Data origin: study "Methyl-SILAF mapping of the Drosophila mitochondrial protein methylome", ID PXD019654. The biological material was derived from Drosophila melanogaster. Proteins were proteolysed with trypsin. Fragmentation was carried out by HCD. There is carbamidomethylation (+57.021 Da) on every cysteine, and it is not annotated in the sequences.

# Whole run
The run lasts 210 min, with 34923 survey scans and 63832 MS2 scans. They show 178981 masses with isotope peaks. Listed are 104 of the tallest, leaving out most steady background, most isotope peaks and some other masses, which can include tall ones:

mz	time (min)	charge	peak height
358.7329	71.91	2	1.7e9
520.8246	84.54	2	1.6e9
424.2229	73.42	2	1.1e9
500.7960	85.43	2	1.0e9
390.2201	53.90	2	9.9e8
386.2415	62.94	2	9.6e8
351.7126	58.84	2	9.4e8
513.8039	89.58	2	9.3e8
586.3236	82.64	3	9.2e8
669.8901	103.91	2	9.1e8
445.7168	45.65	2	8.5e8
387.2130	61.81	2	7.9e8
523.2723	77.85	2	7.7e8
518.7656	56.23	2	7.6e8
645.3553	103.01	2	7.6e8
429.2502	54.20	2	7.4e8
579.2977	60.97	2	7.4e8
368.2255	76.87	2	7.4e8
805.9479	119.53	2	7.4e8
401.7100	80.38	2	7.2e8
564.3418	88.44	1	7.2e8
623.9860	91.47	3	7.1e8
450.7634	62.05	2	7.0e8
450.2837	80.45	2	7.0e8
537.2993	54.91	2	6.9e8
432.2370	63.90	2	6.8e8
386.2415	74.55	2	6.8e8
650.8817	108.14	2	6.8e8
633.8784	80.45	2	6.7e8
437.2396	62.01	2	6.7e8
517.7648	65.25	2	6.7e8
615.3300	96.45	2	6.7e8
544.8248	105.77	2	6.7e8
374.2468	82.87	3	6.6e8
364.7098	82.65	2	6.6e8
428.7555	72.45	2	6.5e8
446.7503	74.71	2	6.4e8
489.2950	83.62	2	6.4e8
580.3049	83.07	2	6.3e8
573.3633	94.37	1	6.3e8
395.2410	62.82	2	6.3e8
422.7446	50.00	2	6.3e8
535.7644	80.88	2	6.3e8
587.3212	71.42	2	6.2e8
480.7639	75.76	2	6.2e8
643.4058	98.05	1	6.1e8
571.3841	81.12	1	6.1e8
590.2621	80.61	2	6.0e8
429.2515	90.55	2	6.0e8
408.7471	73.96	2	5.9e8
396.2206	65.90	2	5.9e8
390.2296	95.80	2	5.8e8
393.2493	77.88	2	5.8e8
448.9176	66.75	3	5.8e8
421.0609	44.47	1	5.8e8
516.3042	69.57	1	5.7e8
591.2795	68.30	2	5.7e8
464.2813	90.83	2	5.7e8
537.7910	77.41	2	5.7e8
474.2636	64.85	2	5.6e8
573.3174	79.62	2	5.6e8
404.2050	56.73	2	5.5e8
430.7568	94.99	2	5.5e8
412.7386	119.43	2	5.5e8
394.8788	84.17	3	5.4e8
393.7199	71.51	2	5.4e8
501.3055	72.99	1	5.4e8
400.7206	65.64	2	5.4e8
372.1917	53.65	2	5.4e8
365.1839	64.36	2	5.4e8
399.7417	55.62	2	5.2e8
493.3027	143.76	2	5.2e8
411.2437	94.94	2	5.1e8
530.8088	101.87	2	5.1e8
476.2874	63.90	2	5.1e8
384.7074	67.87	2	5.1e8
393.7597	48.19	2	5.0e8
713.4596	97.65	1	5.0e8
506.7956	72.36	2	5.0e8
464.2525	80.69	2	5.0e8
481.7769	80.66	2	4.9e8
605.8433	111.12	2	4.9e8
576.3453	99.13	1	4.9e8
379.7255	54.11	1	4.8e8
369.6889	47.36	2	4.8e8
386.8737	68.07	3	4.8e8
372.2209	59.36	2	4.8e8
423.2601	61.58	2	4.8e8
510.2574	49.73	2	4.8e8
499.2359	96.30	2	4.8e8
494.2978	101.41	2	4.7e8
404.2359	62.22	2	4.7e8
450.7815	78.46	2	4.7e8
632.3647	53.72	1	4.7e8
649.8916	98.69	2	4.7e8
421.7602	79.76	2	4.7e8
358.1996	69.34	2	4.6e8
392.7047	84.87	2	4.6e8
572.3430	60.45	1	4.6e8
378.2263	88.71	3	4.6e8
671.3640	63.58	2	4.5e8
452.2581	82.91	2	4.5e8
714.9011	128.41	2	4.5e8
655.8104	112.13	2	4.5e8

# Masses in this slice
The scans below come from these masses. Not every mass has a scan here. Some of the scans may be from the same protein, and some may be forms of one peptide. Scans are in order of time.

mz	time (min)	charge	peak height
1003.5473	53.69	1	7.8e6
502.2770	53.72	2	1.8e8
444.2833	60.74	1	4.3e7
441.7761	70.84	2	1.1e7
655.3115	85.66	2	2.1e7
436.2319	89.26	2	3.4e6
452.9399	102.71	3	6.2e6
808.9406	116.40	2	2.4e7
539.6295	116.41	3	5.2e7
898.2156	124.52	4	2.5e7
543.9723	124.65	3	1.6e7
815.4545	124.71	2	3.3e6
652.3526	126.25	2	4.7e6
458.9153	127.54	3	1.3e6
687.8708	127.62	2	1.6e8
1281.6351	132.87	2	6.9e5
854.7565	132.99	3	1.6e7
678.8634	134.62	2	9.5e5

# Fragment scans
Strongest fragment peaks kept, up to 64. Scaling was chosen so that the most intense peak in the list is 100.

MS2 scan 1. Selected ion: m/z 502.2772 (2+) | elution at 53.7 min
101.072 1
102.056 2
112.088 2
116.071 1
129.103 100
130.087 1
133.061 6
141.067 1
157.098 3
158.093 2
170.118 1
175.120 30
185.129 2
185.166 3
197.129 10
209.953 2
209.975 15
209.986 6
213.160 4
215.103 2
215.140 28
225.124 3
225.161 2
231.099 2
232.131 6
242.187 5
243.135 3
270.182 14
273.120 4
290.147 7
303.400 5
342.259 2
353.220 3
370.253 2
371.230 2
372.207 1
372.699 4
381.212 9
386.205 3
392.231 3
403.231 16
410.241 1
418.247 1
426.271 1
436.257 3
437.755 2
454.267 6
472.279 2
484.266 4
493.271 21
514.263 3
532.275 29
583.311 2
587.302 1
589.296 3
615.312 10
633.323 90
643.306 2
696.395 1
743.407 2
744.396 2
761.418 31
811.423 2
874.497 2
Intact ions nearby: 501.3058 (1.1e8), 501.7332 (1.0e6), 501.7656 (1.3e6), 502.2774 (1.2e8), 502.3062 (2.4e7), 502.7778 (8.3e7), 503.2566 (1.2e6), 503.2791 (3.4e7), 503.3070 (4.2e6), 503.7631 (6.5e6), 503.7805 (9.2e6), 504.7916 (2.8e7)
Shortlist:
* ELKTELDR, probability 0.99
Assignments: y1+ at 175.120; y2+ at 290.147; y3+ at 403.231; y4+ at 532.275; y5+ at 633.323; y6+ at 761.418; y6++ at 381.212; y7+ at 874.497; y7++ at 437.755; b2+ at 243.135; b3+ at 371.230; b4+ at 472.279; y1-NH3+ at 158.093; y2-NH3+ at 273.120; y3-NH3+ at 386.205; y4-H2O+ at 514.263; y5-H2O+ at 615.312; y6-H2O+ at 743.407; y6-NH3+ at 744.396; y6-H2O++ at 372.207; y6-NH3++ at 372.699; b2-H2O+ at 225.124; b3-H2O+ at 353.220; b4-H2O+ at 454.267; b5-H2O+ at 583.311; b6-H2O+ at 696.395; b7-H2O+ at 811.423; a1+ at 102.056; a2+ at 215.140; prec-H2O++ at 493.271; internal TE at 231.099; internal LK at 242.187; R-NH3 immonium at 112.088

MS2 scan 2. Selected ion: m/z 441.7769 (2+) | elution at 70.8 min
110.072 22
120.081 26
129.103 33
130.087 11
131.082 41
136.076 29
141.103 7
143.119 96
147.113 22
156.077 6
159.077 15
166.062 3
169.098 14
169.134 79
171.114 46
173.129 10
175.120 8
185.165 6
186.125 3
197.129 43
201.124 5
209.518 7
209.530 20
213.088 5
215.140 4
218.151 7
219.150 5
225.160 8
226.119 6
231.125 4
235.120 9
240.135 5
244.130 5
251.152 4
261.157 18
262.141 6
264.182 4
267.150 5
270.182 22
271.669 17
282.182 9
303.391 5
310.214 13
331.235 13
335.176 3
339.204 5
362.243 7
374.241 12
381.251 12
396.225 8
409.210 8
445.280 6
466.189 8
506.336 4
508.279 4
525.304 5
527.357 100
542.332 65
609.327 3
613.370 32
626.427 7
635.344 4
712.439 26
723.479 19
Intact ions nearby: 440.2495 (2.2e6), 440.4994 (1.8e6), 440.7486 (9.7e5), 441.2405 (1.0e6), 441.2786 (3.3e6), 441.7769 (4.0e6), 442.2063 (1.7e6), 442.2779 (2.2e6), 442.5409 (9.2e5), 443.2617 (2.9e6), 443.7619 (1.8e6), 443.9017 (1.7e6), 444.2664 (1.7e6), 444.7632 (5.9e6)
Shortlist:
* GIVAPALNK, probability 0.99
Assignments: y1+ at 147.113; y2+ at 261.157; y3+ at 374.241; y4+ at 445.280; y5+ at 542.332; y5++ at 271.669; y6+ at 613.370; y7+ at 712.439; b2+ at 171.114; b3+ at 270.182; y1-H2O+ at 129.103; y1-NH3+ at 130.087; y2-NH3+ at 244.130; y5-NH3+ at 525.304; a2+ at 143.119; internal APA at 240.135; internal PAL at 282.182; internal VAPA at 339.204; internal IVAP at 381.251; internal PALN at 396.225

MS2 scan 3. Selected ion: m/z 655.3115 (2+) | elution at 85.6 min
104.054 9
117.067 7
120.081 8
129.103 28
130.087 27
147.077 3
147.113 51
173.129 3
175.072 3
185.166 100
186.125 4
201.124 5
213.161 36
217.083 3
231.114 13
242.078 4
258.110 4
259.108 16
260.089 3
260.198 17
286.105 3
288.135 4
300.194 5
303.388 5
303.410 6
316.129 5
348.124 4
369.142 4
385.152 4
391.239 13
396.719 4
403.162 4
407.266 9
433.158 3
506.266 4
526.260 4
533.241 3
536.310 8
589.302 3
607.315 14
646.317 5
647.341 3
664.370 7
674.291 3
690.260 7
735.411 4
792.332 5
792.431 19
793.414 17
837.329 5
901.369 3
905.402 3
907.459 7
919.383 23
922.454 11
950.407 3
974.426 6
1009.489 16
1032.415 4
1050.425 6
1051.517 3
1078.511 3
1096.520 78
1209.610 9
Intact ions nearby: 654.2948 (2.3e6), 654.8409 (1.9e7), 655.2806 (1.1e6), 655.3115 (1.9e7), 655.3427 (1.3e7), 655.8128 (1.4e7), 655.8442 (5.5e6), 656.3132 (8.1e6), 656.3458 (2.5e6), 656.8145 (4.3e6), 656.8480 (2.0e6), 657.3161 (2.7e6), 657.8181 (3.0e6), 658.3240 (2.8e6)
Shortlist:
* (-17.03)-QFGSDGKTDMLK, probability 0.99
Assignments: y1+ at 147.113; y2+ at 260.198; y3+ at 391.239; y4+ at 506.266; y5+ at 607.315; y6+ at 735.411; y7+ at 792.431; y7++ at 396.719; y8+ at 907.459; y10+ at 1051.517; y10++ at 526.260; b2+ at 259.108; b3+ at 316.129; b4+ at 403.162; b9+ at 919.383; b10+ at 1050.425; y1-H2O+ at 129.103; y1-NH3+ at 130.087; y5-H2O+ at 589.302; b4-H2O+ at 385.152; b9-H2O+ at 901.369; b10-H2O+ at 1032.415; a2+ at 231.114; a3+ at 288.135; internal GSD-H2O at 242.078; internal GSD at 260.089; internal TDM at 348.124; M immonium at 104.054; F immonium at 120.081

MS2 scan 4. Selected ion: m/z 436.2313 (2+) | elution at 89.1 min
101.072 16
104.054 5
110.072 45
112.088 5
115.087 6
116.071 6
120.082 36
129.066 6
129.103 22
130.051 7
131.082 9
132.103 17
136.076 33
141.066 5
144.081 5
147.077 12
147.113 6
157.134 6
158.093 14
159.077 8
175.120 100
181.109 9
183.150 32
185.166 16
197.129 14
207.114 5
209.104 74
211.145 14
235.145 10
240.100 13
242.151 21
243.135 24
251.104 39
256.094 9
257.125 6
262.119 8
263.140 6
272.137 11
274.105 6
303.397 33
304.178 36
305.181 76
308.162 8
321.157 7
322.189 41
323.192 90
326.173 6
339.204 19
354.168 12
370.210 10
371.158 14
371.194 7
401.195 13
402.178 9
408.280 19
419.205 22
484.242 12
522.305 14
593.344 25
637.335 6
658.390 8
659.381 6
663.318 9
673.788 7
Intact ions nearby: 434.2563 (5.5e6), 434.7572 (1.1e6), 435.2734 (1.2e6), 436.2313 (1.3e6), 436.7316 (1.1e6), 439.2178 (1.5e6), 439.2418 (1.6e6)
Shortlist:
* ASDPIQQL, probability 0.80
Assignments: y1+ at 132.103; b2+ at 159.077; b3+ at 274.105; b4+ at 371.158; b5+ at 484.242; y2-H2O+ at 242.151; y2-NH3+ at 243.135; y3-H2O+ at 370.210; y3-NH3+ at 371.194; b2-H2O+ at 141.066; b3-H2O+ at 256.094; a2+ at 131.082; Q immonium at 101.072

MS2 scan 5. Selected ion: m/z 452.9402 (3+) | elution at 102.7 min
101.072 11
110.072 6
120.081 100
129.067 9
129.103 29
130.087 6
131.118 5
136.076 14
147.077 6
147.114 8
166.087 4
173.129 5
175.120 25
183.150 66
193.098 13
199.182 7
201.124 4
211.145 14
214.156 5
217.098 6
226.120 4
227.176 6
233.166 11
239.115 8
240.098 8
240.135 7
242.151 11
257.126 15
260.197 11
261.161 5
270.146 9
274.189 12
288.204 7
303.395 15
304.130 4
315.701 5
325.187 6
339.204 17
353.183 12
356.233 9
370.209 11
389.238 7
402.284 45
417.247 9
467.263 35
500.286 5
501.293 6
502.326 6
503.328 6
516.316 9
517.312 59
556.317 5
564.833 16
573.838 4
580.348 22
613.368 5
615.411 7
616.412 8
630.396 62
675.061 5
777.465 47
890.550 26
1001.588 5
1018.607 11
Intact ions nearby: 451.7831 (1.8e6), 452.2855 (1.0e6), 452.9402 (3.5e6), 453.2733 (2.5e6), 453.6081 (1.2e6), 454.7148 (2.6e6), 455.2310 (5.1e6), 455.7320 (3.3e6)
Shortlist:
* PIQQLFLDKVR, probability 0.99
Assignments: y1+ at 175.120; y2+ at 274.189; y3+ at 402.284; y4+ at 517.312; y5+ at 630.396; y5++ at 315.701; y6+ at 777.465; y6++ at 389.238; y7+ at 890.550; y8+ at 1018.607; y9++ at 573.838; b2+ at 211.145; b3+ at 339.204; b4+ at 467.263; b5+ at 580.348; y4-NH3+ at 500.286; y5-NH3+ at 613.368; y8-NH3+ at 1001.588; y8-NH3++ at 501.293; y9-H2O++ at 564.833; a2+ at 183.150; internal IQ-CO at 214.156; internal LF-CO at 233.166; internal IQ at 242.151; internal QQ at 257.126; internal LF at 261.161; internal IQQ at 370.209; Q immonium at 101.072; F immonium at 120.081

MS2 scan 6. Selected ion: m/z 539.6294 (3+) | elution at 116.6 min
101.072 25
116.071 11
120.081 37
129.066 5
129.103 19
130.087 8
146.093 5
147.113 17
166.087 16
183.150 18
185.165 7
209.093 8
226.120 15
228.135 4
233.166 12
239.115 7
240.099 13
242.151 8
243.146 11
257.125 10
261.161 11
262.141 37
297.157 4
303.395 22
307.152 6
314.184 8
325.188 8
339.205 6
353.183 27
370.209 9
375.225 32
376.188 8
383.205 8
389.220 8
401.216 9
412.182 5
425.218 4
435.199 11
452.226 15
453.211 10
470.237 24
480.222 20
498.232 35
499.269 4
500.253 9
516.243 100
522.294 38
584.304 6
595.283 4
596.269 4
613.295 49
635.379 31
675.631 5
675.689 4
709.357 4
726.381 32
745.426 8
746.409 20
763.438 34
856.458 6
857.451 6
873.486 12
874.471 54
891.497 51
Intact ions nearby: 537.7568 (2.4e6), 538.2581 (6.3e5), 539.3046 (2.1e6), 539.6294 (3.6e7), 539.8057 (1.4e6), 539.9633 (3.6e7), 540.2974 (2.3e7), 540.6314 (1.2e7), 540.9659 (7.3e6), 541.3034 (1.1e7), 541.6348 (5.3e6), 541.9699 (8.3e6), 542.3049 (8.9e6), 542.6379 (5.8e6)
Shortlist:
* NKASDPIQQLFLDK, probability 0.99
Assignments: y1+ at 147.113; y2+ at 262.141; y3+ at 375.225; y4+ at 522.294; y5+ at 635.379; y6+ at 763.438; y7+ at 891.497; b2+ at 243.146; b3+ at 314.184; b4+ at 401.216; b5+ at 516.243; b6+ at 613.295; b6++ at 307.152; b7+ at 726.381; y1-H2O+ at 129.103; y1-NH3+ at 130.087; y6-H2O+ at 745.426; y6-NH3+ at 746.409; y7-H2O+ at 873.486; y7-NH3+ at 874.471; b2-NH3+ at 226.120; b3-NH3+ at 297.157; b4-H2O+ at 383.205; b5-H2O+ at 498.232; b6-H2O+ at 595.283; b6-NH3+ at 596.269; b7-NH3+ at 709.357; internal LF-CO at 233.166; internal IQ at 242.151; internal QQ at 257.125; internal LF at 261.161; internal PIQ at 339.205; internal IQQ at 370.209; internal FLD at 376.188; internal QLF at 389.220; Q immonium at 101.072; F immonium at 120.081

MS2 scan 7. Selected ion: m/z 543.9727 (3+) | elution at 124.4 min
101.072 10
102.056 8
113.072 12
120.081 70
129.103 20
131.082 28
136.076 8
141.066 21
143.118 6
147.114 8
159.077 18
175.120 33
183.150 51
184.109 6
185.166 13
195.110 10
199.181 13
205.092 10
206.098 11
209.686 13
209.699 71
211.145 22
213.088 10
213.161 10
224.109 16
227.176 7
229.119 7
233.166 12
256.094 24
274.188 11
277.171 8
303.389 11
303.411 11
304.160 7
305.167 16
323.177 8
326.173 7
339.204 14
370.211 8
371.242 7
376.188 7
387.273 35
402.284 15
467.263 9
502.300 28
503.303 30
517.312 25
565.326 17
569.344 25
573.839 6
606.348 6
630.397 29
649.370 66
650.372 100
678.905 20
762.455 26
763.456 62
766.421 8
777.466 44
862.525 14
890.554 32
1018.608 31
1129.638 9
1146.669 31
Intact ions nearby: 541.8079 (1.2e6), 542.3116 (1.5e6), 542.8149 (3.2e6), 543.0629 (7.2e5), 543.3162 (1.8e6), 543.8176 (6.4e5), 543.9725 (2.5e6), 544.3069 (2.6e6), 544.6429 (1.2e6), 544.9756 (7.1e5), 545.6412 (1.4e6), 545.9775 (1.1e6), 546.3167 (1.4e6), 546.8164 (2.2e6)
Against scan 5, this peptide measures about 273.10 Da heavier. The peaks in common include that scan's y2+, y3+, y4+, y5+, y6+, y7+, y8+ and y9++.
Shortlist:
* ASDPIQQLFLDKVR, probability 0.99
Assignments: y1+ at 175.120; y2+ at 274.188; y3+ at 402.284; y4+ at 517.312; y5+ at 630.397; y6+ at 777.466; y7+ at 890.554; y8+ at 1018.608; y9+ at 1146.669; y9++ at 573.839; y11++ at 678.905; b2+ at 159.077; y9-NH3+ at 1129.638; y9-NH3++ at 565.326; b2-H2O+ at 141.066; b3-H2O+ at 256.094; a2+ at 131.082; internal DPI at 326.173; internal PIQ at 339.204; internal IQQ at 370.211; internal FLD at 376.188; internal PIQQ at 467.263; Q immonium at 101.072; F immonium at 120.081

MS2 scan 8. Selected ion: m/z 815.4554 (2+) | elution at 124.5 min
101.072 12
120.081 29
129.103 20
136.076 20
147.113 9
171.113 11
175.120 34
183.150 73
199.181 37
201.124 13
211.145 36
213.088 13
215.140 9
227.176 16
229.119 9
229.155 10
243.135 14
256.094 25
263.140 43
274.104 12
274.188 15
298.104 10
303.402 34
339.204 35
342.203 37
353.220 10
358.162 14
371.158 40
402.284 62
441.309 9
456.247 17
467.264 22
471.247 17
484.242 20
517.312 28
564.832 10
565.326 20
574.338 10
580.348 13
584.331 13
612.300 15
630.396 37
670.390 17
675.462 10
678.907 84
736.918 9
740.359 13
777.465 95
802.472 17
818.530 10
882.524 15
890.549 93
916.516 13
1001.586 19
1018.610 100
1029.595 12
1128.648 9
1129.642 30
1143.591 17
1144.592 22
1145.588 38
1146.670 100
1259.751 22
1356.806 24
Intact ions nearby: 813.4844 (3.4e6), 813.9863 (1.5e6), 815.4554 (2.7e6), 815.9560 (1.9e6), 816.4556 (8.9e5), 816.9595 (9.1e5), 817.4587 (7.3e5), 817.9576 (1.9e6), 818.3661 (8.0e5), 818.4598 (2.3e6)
The same neutral mass as scan 7, in a different charge state and at about the same time. Recurring here: scan 7's y3+, y4+, y5+, y6+, y7+, y8+, y9+ and y11++.
Shortlist:
* ASDPIQQLFLDKVR, probability 0.99
Assignments: y1+ at 175.120; y2+ at 274.188; y3+ at 402.284; y4+ at 517.312; y5+ at 630.396; y6+ at 777.465; y7+ at 890.549; y8+ at 1018.610; y9+ at 1146.670; y10+ at 1259.751; y11+ at 1356.806; y11++ at 678.907; b3+ at 274.104; b4+ at 371.158; b5+ at 484.242; b6+ at 612.300; b7+ at 740.359; y8-NH3+ at 1001.586; y9-H2O+ at 1128.648; y9-NH3+ at 1129.642; y9-H2O++ at 564.832; y9-NH3++ at 565.326; y11-NH3++ at 670.390; b3-H2O+ at 256.094; a5+ at 456.247; internal PI-CO at 183.150; internal LD-CO at 201.124; internal PI at 211.145; internal DP at 213.088; internal LD at 229.119; internal PIQ at 339.204; internal PIQQ at 467.264; internal PIQQL at 580.348; Q immonium at 101.072; F immonium at 120.081

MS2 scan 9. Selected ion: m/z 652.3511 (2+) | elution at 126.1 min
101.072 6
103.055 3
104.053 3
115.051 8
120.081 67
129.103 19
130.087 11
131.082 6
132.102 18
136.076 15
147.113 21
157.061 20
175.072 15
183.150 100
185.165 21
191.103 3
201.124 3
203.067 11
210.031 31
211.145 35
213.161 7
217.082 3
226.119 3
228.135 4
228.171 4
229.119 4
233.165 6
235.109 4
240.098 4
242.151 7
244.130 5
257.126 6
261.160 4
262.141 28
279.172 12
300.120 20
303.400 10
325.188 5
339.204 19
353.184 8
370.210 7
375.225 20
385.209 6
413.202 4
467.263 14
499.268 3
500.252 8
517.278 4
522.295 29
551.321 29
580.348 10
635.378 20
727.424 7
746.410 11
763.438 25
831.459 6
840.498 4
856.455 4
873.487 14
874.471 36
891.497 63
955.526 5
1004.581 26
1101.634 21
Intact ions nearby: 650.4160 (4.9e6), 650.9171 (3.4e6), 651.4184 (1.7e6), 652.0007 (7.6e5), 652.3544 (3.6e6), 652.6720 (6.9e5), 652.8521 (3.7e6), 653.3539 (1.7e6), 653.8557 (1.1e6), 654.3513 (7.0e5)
Against scan 6, the neutral mass is about 313.18 Da lighter. Recurring here: scan 6's y1+, y2+, y3+, y4+, y5+, y6+ and y7+. Moved by the same mass: that scan's b5+ to 203.067 (b2+ here), b6+ to 300.120 (b3+ here), b7+ to 413.202 (b4+ here).
Shortlist:
* SDPIQQLFLDK, probability 0.99
Assignments: y1+ at 147.113; y2+ at 262.141; y3+ at 375.225; y4+ at 522.295; y5+ at 635.378; y6+ at 763.438; y7+ at 891.497; y8+ at 1004.581; y9+ at 1101.634; y9++ at 551.321; b2+ at 203.067; b3+ at 300.120; b4+ at 413.202; y1-H2O+ at 129.103; y1-NH3+ at 130.087; y2-H2O+ at 244.130; y6-NH3+ at 746.410; y7-H2O+ at 873.487; y7-NH3+ at 874.471; a2+ at 175.072; a4+ at 385.209; internal PI-CO at 183.150; internal LD-CO at 201.124; internal PI at 211.145; internal LD at 229.119; internal LF-CO at 233.165; internal IQ at 242.151; internal QQ at 257.126; internal LF at 261.160; internal PIQ at 339.204; internal IQQ at 370.210; internal PIQQ at 467.263; internal QQLF at 517.278; internal PIQQL at 580.348; Q immonium at 101.072; F immonium at 120.081

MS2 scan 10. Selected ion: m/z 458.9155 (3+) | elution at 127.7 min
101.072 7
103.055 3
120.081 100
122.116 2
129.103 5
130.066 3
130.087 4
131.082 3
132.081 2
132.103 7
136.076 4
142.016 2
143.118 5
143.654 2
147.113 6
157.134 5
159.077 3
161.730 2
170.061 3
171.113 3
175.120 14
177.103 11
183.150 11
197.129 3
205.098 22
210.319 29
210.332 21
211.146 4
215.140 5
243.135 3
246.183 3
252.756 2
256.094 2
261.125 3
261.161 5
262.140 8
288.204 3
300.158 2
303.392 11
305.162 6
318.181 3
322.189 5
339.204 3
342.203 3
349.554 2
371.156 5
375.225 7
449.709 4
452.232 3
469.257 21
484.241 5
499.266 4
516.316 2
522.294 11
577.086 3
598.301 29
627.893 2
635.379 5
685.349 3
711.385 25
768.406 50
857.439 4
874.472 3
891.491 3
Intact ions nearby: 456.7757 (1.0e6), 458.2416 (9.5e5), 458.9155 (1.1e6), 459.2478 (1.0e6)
Relative to scan 9, the neutral mass is about 71.04 Da heavier. Recurring here: that scan's y1+, y2+, y3+, y4+, y5+ and y7+. Shifted by that mass: that scan's b3+ to 371.156 (b4+ here), b4+ to 484.241 (b5+ here).
Shortlist:
* ASDPIQQLFLDK, probability 0.99
Assignments: y1+ at 147.113; y2+ at 262.140; y3+ at 375.225; y4+ at 522.294; y5+ at 635.379; y7+ at 891.491; b2+ at 159.077; b4+ at 371.156; b5+ at 484.241; y1-H2O+ at 129.103; y1-NH3+ at 130.087; y7-NH3+ at 874.472; b3-H2O+ at 256.094; a2+ at 131.082; internal PIQ at 339.204; Q immonium at 101.072; F immonium at 120.081
Further peaks fit a co-eluting peptide: FGLEFFR/2 at m/z 458.24, with y1+ at 175.120; b2+ at 205.098; b3+ at 318.181; y2+ at 322.189; y3+ at 469.257; y4+ at 598.301; y5+ at 711.385; y6+ at 768.406

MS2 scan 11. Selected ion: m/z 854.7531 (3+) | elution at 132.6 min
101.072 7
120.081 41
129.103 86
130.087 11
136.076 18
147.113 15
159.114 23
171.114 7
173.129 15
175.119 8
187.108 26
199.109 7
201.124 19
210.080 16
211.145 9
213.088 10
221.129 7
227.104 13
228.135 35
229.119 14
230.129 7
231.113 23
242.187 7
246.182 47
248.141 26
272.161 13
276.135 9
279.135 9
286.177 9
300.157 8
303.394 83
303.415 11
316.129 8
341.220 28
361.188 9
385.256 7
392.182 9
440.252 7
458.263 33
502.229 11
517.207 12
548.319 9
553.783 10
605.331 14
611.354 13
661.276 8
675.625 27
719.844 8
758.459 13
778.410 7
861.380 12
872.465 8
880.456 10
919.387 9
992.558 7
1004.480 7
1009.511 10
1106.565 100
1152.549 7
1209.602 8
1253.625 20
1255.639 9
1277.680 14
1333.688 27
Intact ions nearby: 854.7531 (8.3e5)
Shortlist:
* QFGSDGKTDMLKFPEFQFPDVK with an M+1 precursor, probability 0.90
Assignments: y1+ at 147.113; y2+ at 246.182; y4+ at 458.263; y5+ at 605.331; y7+ at 880.456; y8+ at 1009.511; y9+ at 1106.565; y9++ at 553.783; y10+ at 1253.625; b2+ at 276.135; y1-H2O+ at 129.103; y1-NH3+ at 130.087; y4-H2O+ at 440.252; b3-NH3+ at 316.129; b5-H2O+ at 517.207; b9-NH3+ at 919.387; b13-NH3++ at 719.844; a1+ at 101.072; a2+ at 248.141; internal PEFQ at 502.229; F immonium at 120.081

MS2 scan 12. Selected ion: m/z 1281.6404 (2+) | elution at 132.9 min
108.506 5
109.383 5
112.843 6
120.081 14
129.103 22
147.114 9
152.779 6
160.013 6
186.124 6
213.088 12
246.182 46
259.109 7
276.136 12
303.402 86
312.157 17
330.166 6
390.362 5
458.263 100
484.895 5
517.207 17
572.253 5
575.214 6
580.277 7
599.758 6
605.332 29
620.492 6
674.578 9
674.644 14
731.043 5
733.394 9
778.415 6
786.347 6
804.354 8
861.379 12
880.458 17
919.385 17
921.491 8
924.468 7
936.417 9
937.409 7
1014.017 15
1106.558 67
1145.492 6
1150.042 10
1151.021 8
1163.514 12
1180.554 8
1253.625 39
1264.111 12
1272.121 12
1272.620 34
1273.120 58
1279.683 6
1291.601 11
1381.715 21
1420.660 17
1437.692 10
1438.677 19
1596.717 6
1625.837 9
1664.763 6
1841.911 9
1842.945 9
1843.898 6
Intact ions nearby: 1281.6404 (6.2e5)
Shortlist:
* QFGSDGKTDMLKFPEFQFPDVK with an M+1 precursor, probability 0.90
Assignments: y1+ at 147.114; y2+ at 246.182; y4+ at 458.263; y5+ at 605.332; y6+ at 733.394; y7+ at 880.458; y9+ at 1106.558; y10+ at 1253.625; y11+ at 1381.715; y13+ at 1625.837; y15+ at 1841.911; y17++ at 1014.017; b2+ at 276.136; b9+ at 936.417; y1-H2O+ at 129.103; b2-NH3+ at 259.109; b5-H2O+ at 517.207; b6-NH3+ at 575.214; b8-NH3+ at 804.354; b9-NH3+ at 919.385; b11-NH3+ at 1163.514; b12-NH3+ at 1291.601; b13-H2O+ at 1437.692; b13-NH3+ at 1438.677; b15-NH3+ at 1664.763; prec-H2O++ at 1272.121; prec-NH3++ at 1272.620; internal GK at 186.124; internal PD at 213.088; internal PDV at 312.157; F immonium at 120.081; prec-NH3++ isotope at 1273.120

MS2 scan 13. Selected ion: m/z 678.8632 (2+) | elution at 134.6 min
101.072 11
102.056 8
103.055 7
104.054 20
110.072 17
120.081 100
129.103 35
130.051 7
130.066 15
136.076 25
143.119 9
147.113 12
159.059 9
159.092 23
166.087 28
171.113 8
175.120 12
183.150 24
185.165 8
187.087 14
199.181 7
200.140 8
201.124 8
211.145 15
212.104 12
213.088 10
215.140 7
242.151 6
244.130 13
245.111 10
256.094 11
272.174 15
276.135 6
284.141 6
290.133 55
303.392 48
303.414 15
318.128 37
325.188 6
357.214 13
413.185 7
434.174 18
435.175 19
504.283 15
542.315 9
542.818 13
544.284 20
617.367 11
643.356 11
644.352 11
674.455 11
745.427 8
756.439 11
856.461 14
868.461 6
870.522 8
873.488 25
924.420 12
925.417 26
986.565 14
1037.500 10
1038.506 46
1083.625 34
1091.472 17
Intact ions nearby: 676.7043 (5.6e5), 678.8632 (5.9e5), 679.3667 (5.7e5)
Relative to scan 10, the neutral mass is about 18.01 Da lighter. Recurring here: that scan's y1+. Moved by the same mass: that scan's y2+ to 244.130, y3+ to 357.214, y4+ to 504.283, y5+ to 617.367, y7+ to 873.488.
Shortlist:
* ASDPIQQLFLD(-18.01)K, probability 0.90
Assignments: y1+ at 147.113; y2+ at 244.130; y3+ at 357.214; y4+ at 504.283; y5+ at 617.367; y6+ at 745.427; y7+ at 873.488; y8+ at 986.565; y9+ at 1083.625; y9++ at 542.315; y1-H2O+ at 129.103; y7-NH3+ at 856.461; b3-H2O+ at 256.094; Q immonium at 101.072; F immonium at 120.081

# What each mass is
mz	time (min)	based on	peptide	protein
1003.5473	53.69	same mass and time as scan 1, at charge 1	ELKTELDR	ATPsynCF6
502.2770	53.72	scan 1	ELKTELDR	ATPsynCF6
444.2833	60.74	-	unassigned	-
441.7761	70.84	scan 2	GIVAPALNK	ATPsynCF6
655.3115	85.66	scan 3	(-17.03)-QFGSDGKTDMLK	ATPsynCF6
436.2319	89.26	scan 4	ASDPIQQL (uncertain)	ATPsynCF6, if the peptide is right
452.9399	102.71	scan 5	PIQQLFLDKVR	ATPsynCF6
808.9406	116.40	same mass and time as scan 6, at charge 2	NKASDPIQQLFLDK	ATPsynCF6
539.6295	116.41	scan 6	NKASDPIQQLFLDK	ATPsynCF6
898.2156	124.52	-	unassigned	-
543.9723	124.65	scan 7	ASDPIQQLFLDKVR	ATPsynCF6
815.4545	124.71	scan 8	ASDPIQQLFLDKVR	ATPsynCF6
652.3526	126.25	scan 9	SDPIQQLFLDK	ATPsynCF6
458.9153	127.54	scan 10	ASDPIQQLFLDK	ATPsynCF6
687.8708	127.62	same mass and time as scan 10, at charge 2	ASDPIQQLFLDK	ATPsynCF6
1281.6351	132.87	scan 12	QFGSDGKTDMLKFPEFQFPDVK with an M+1 precursor	ATPsynCF6
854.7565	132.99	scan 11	QFGSDGKTDMLKFPEFQFPDVK with an M+1 precursor	ATPsynCF6
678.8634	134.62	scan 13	ASDPIQQLFLD(-18.01)K	ATPsynCF6

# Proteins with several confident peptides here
- Scans 1, 2, 3, 5, 6, 7, 8, 9, 10, 11, 12 and 13: 9 peptides of ATP synthase-coupling factor 6, mitochondrial (ATPsynCF6, Q24407). These scans cover residues 22-44, 65-72 and 76-97 of its 106 residues. Scan 4 may belong here too.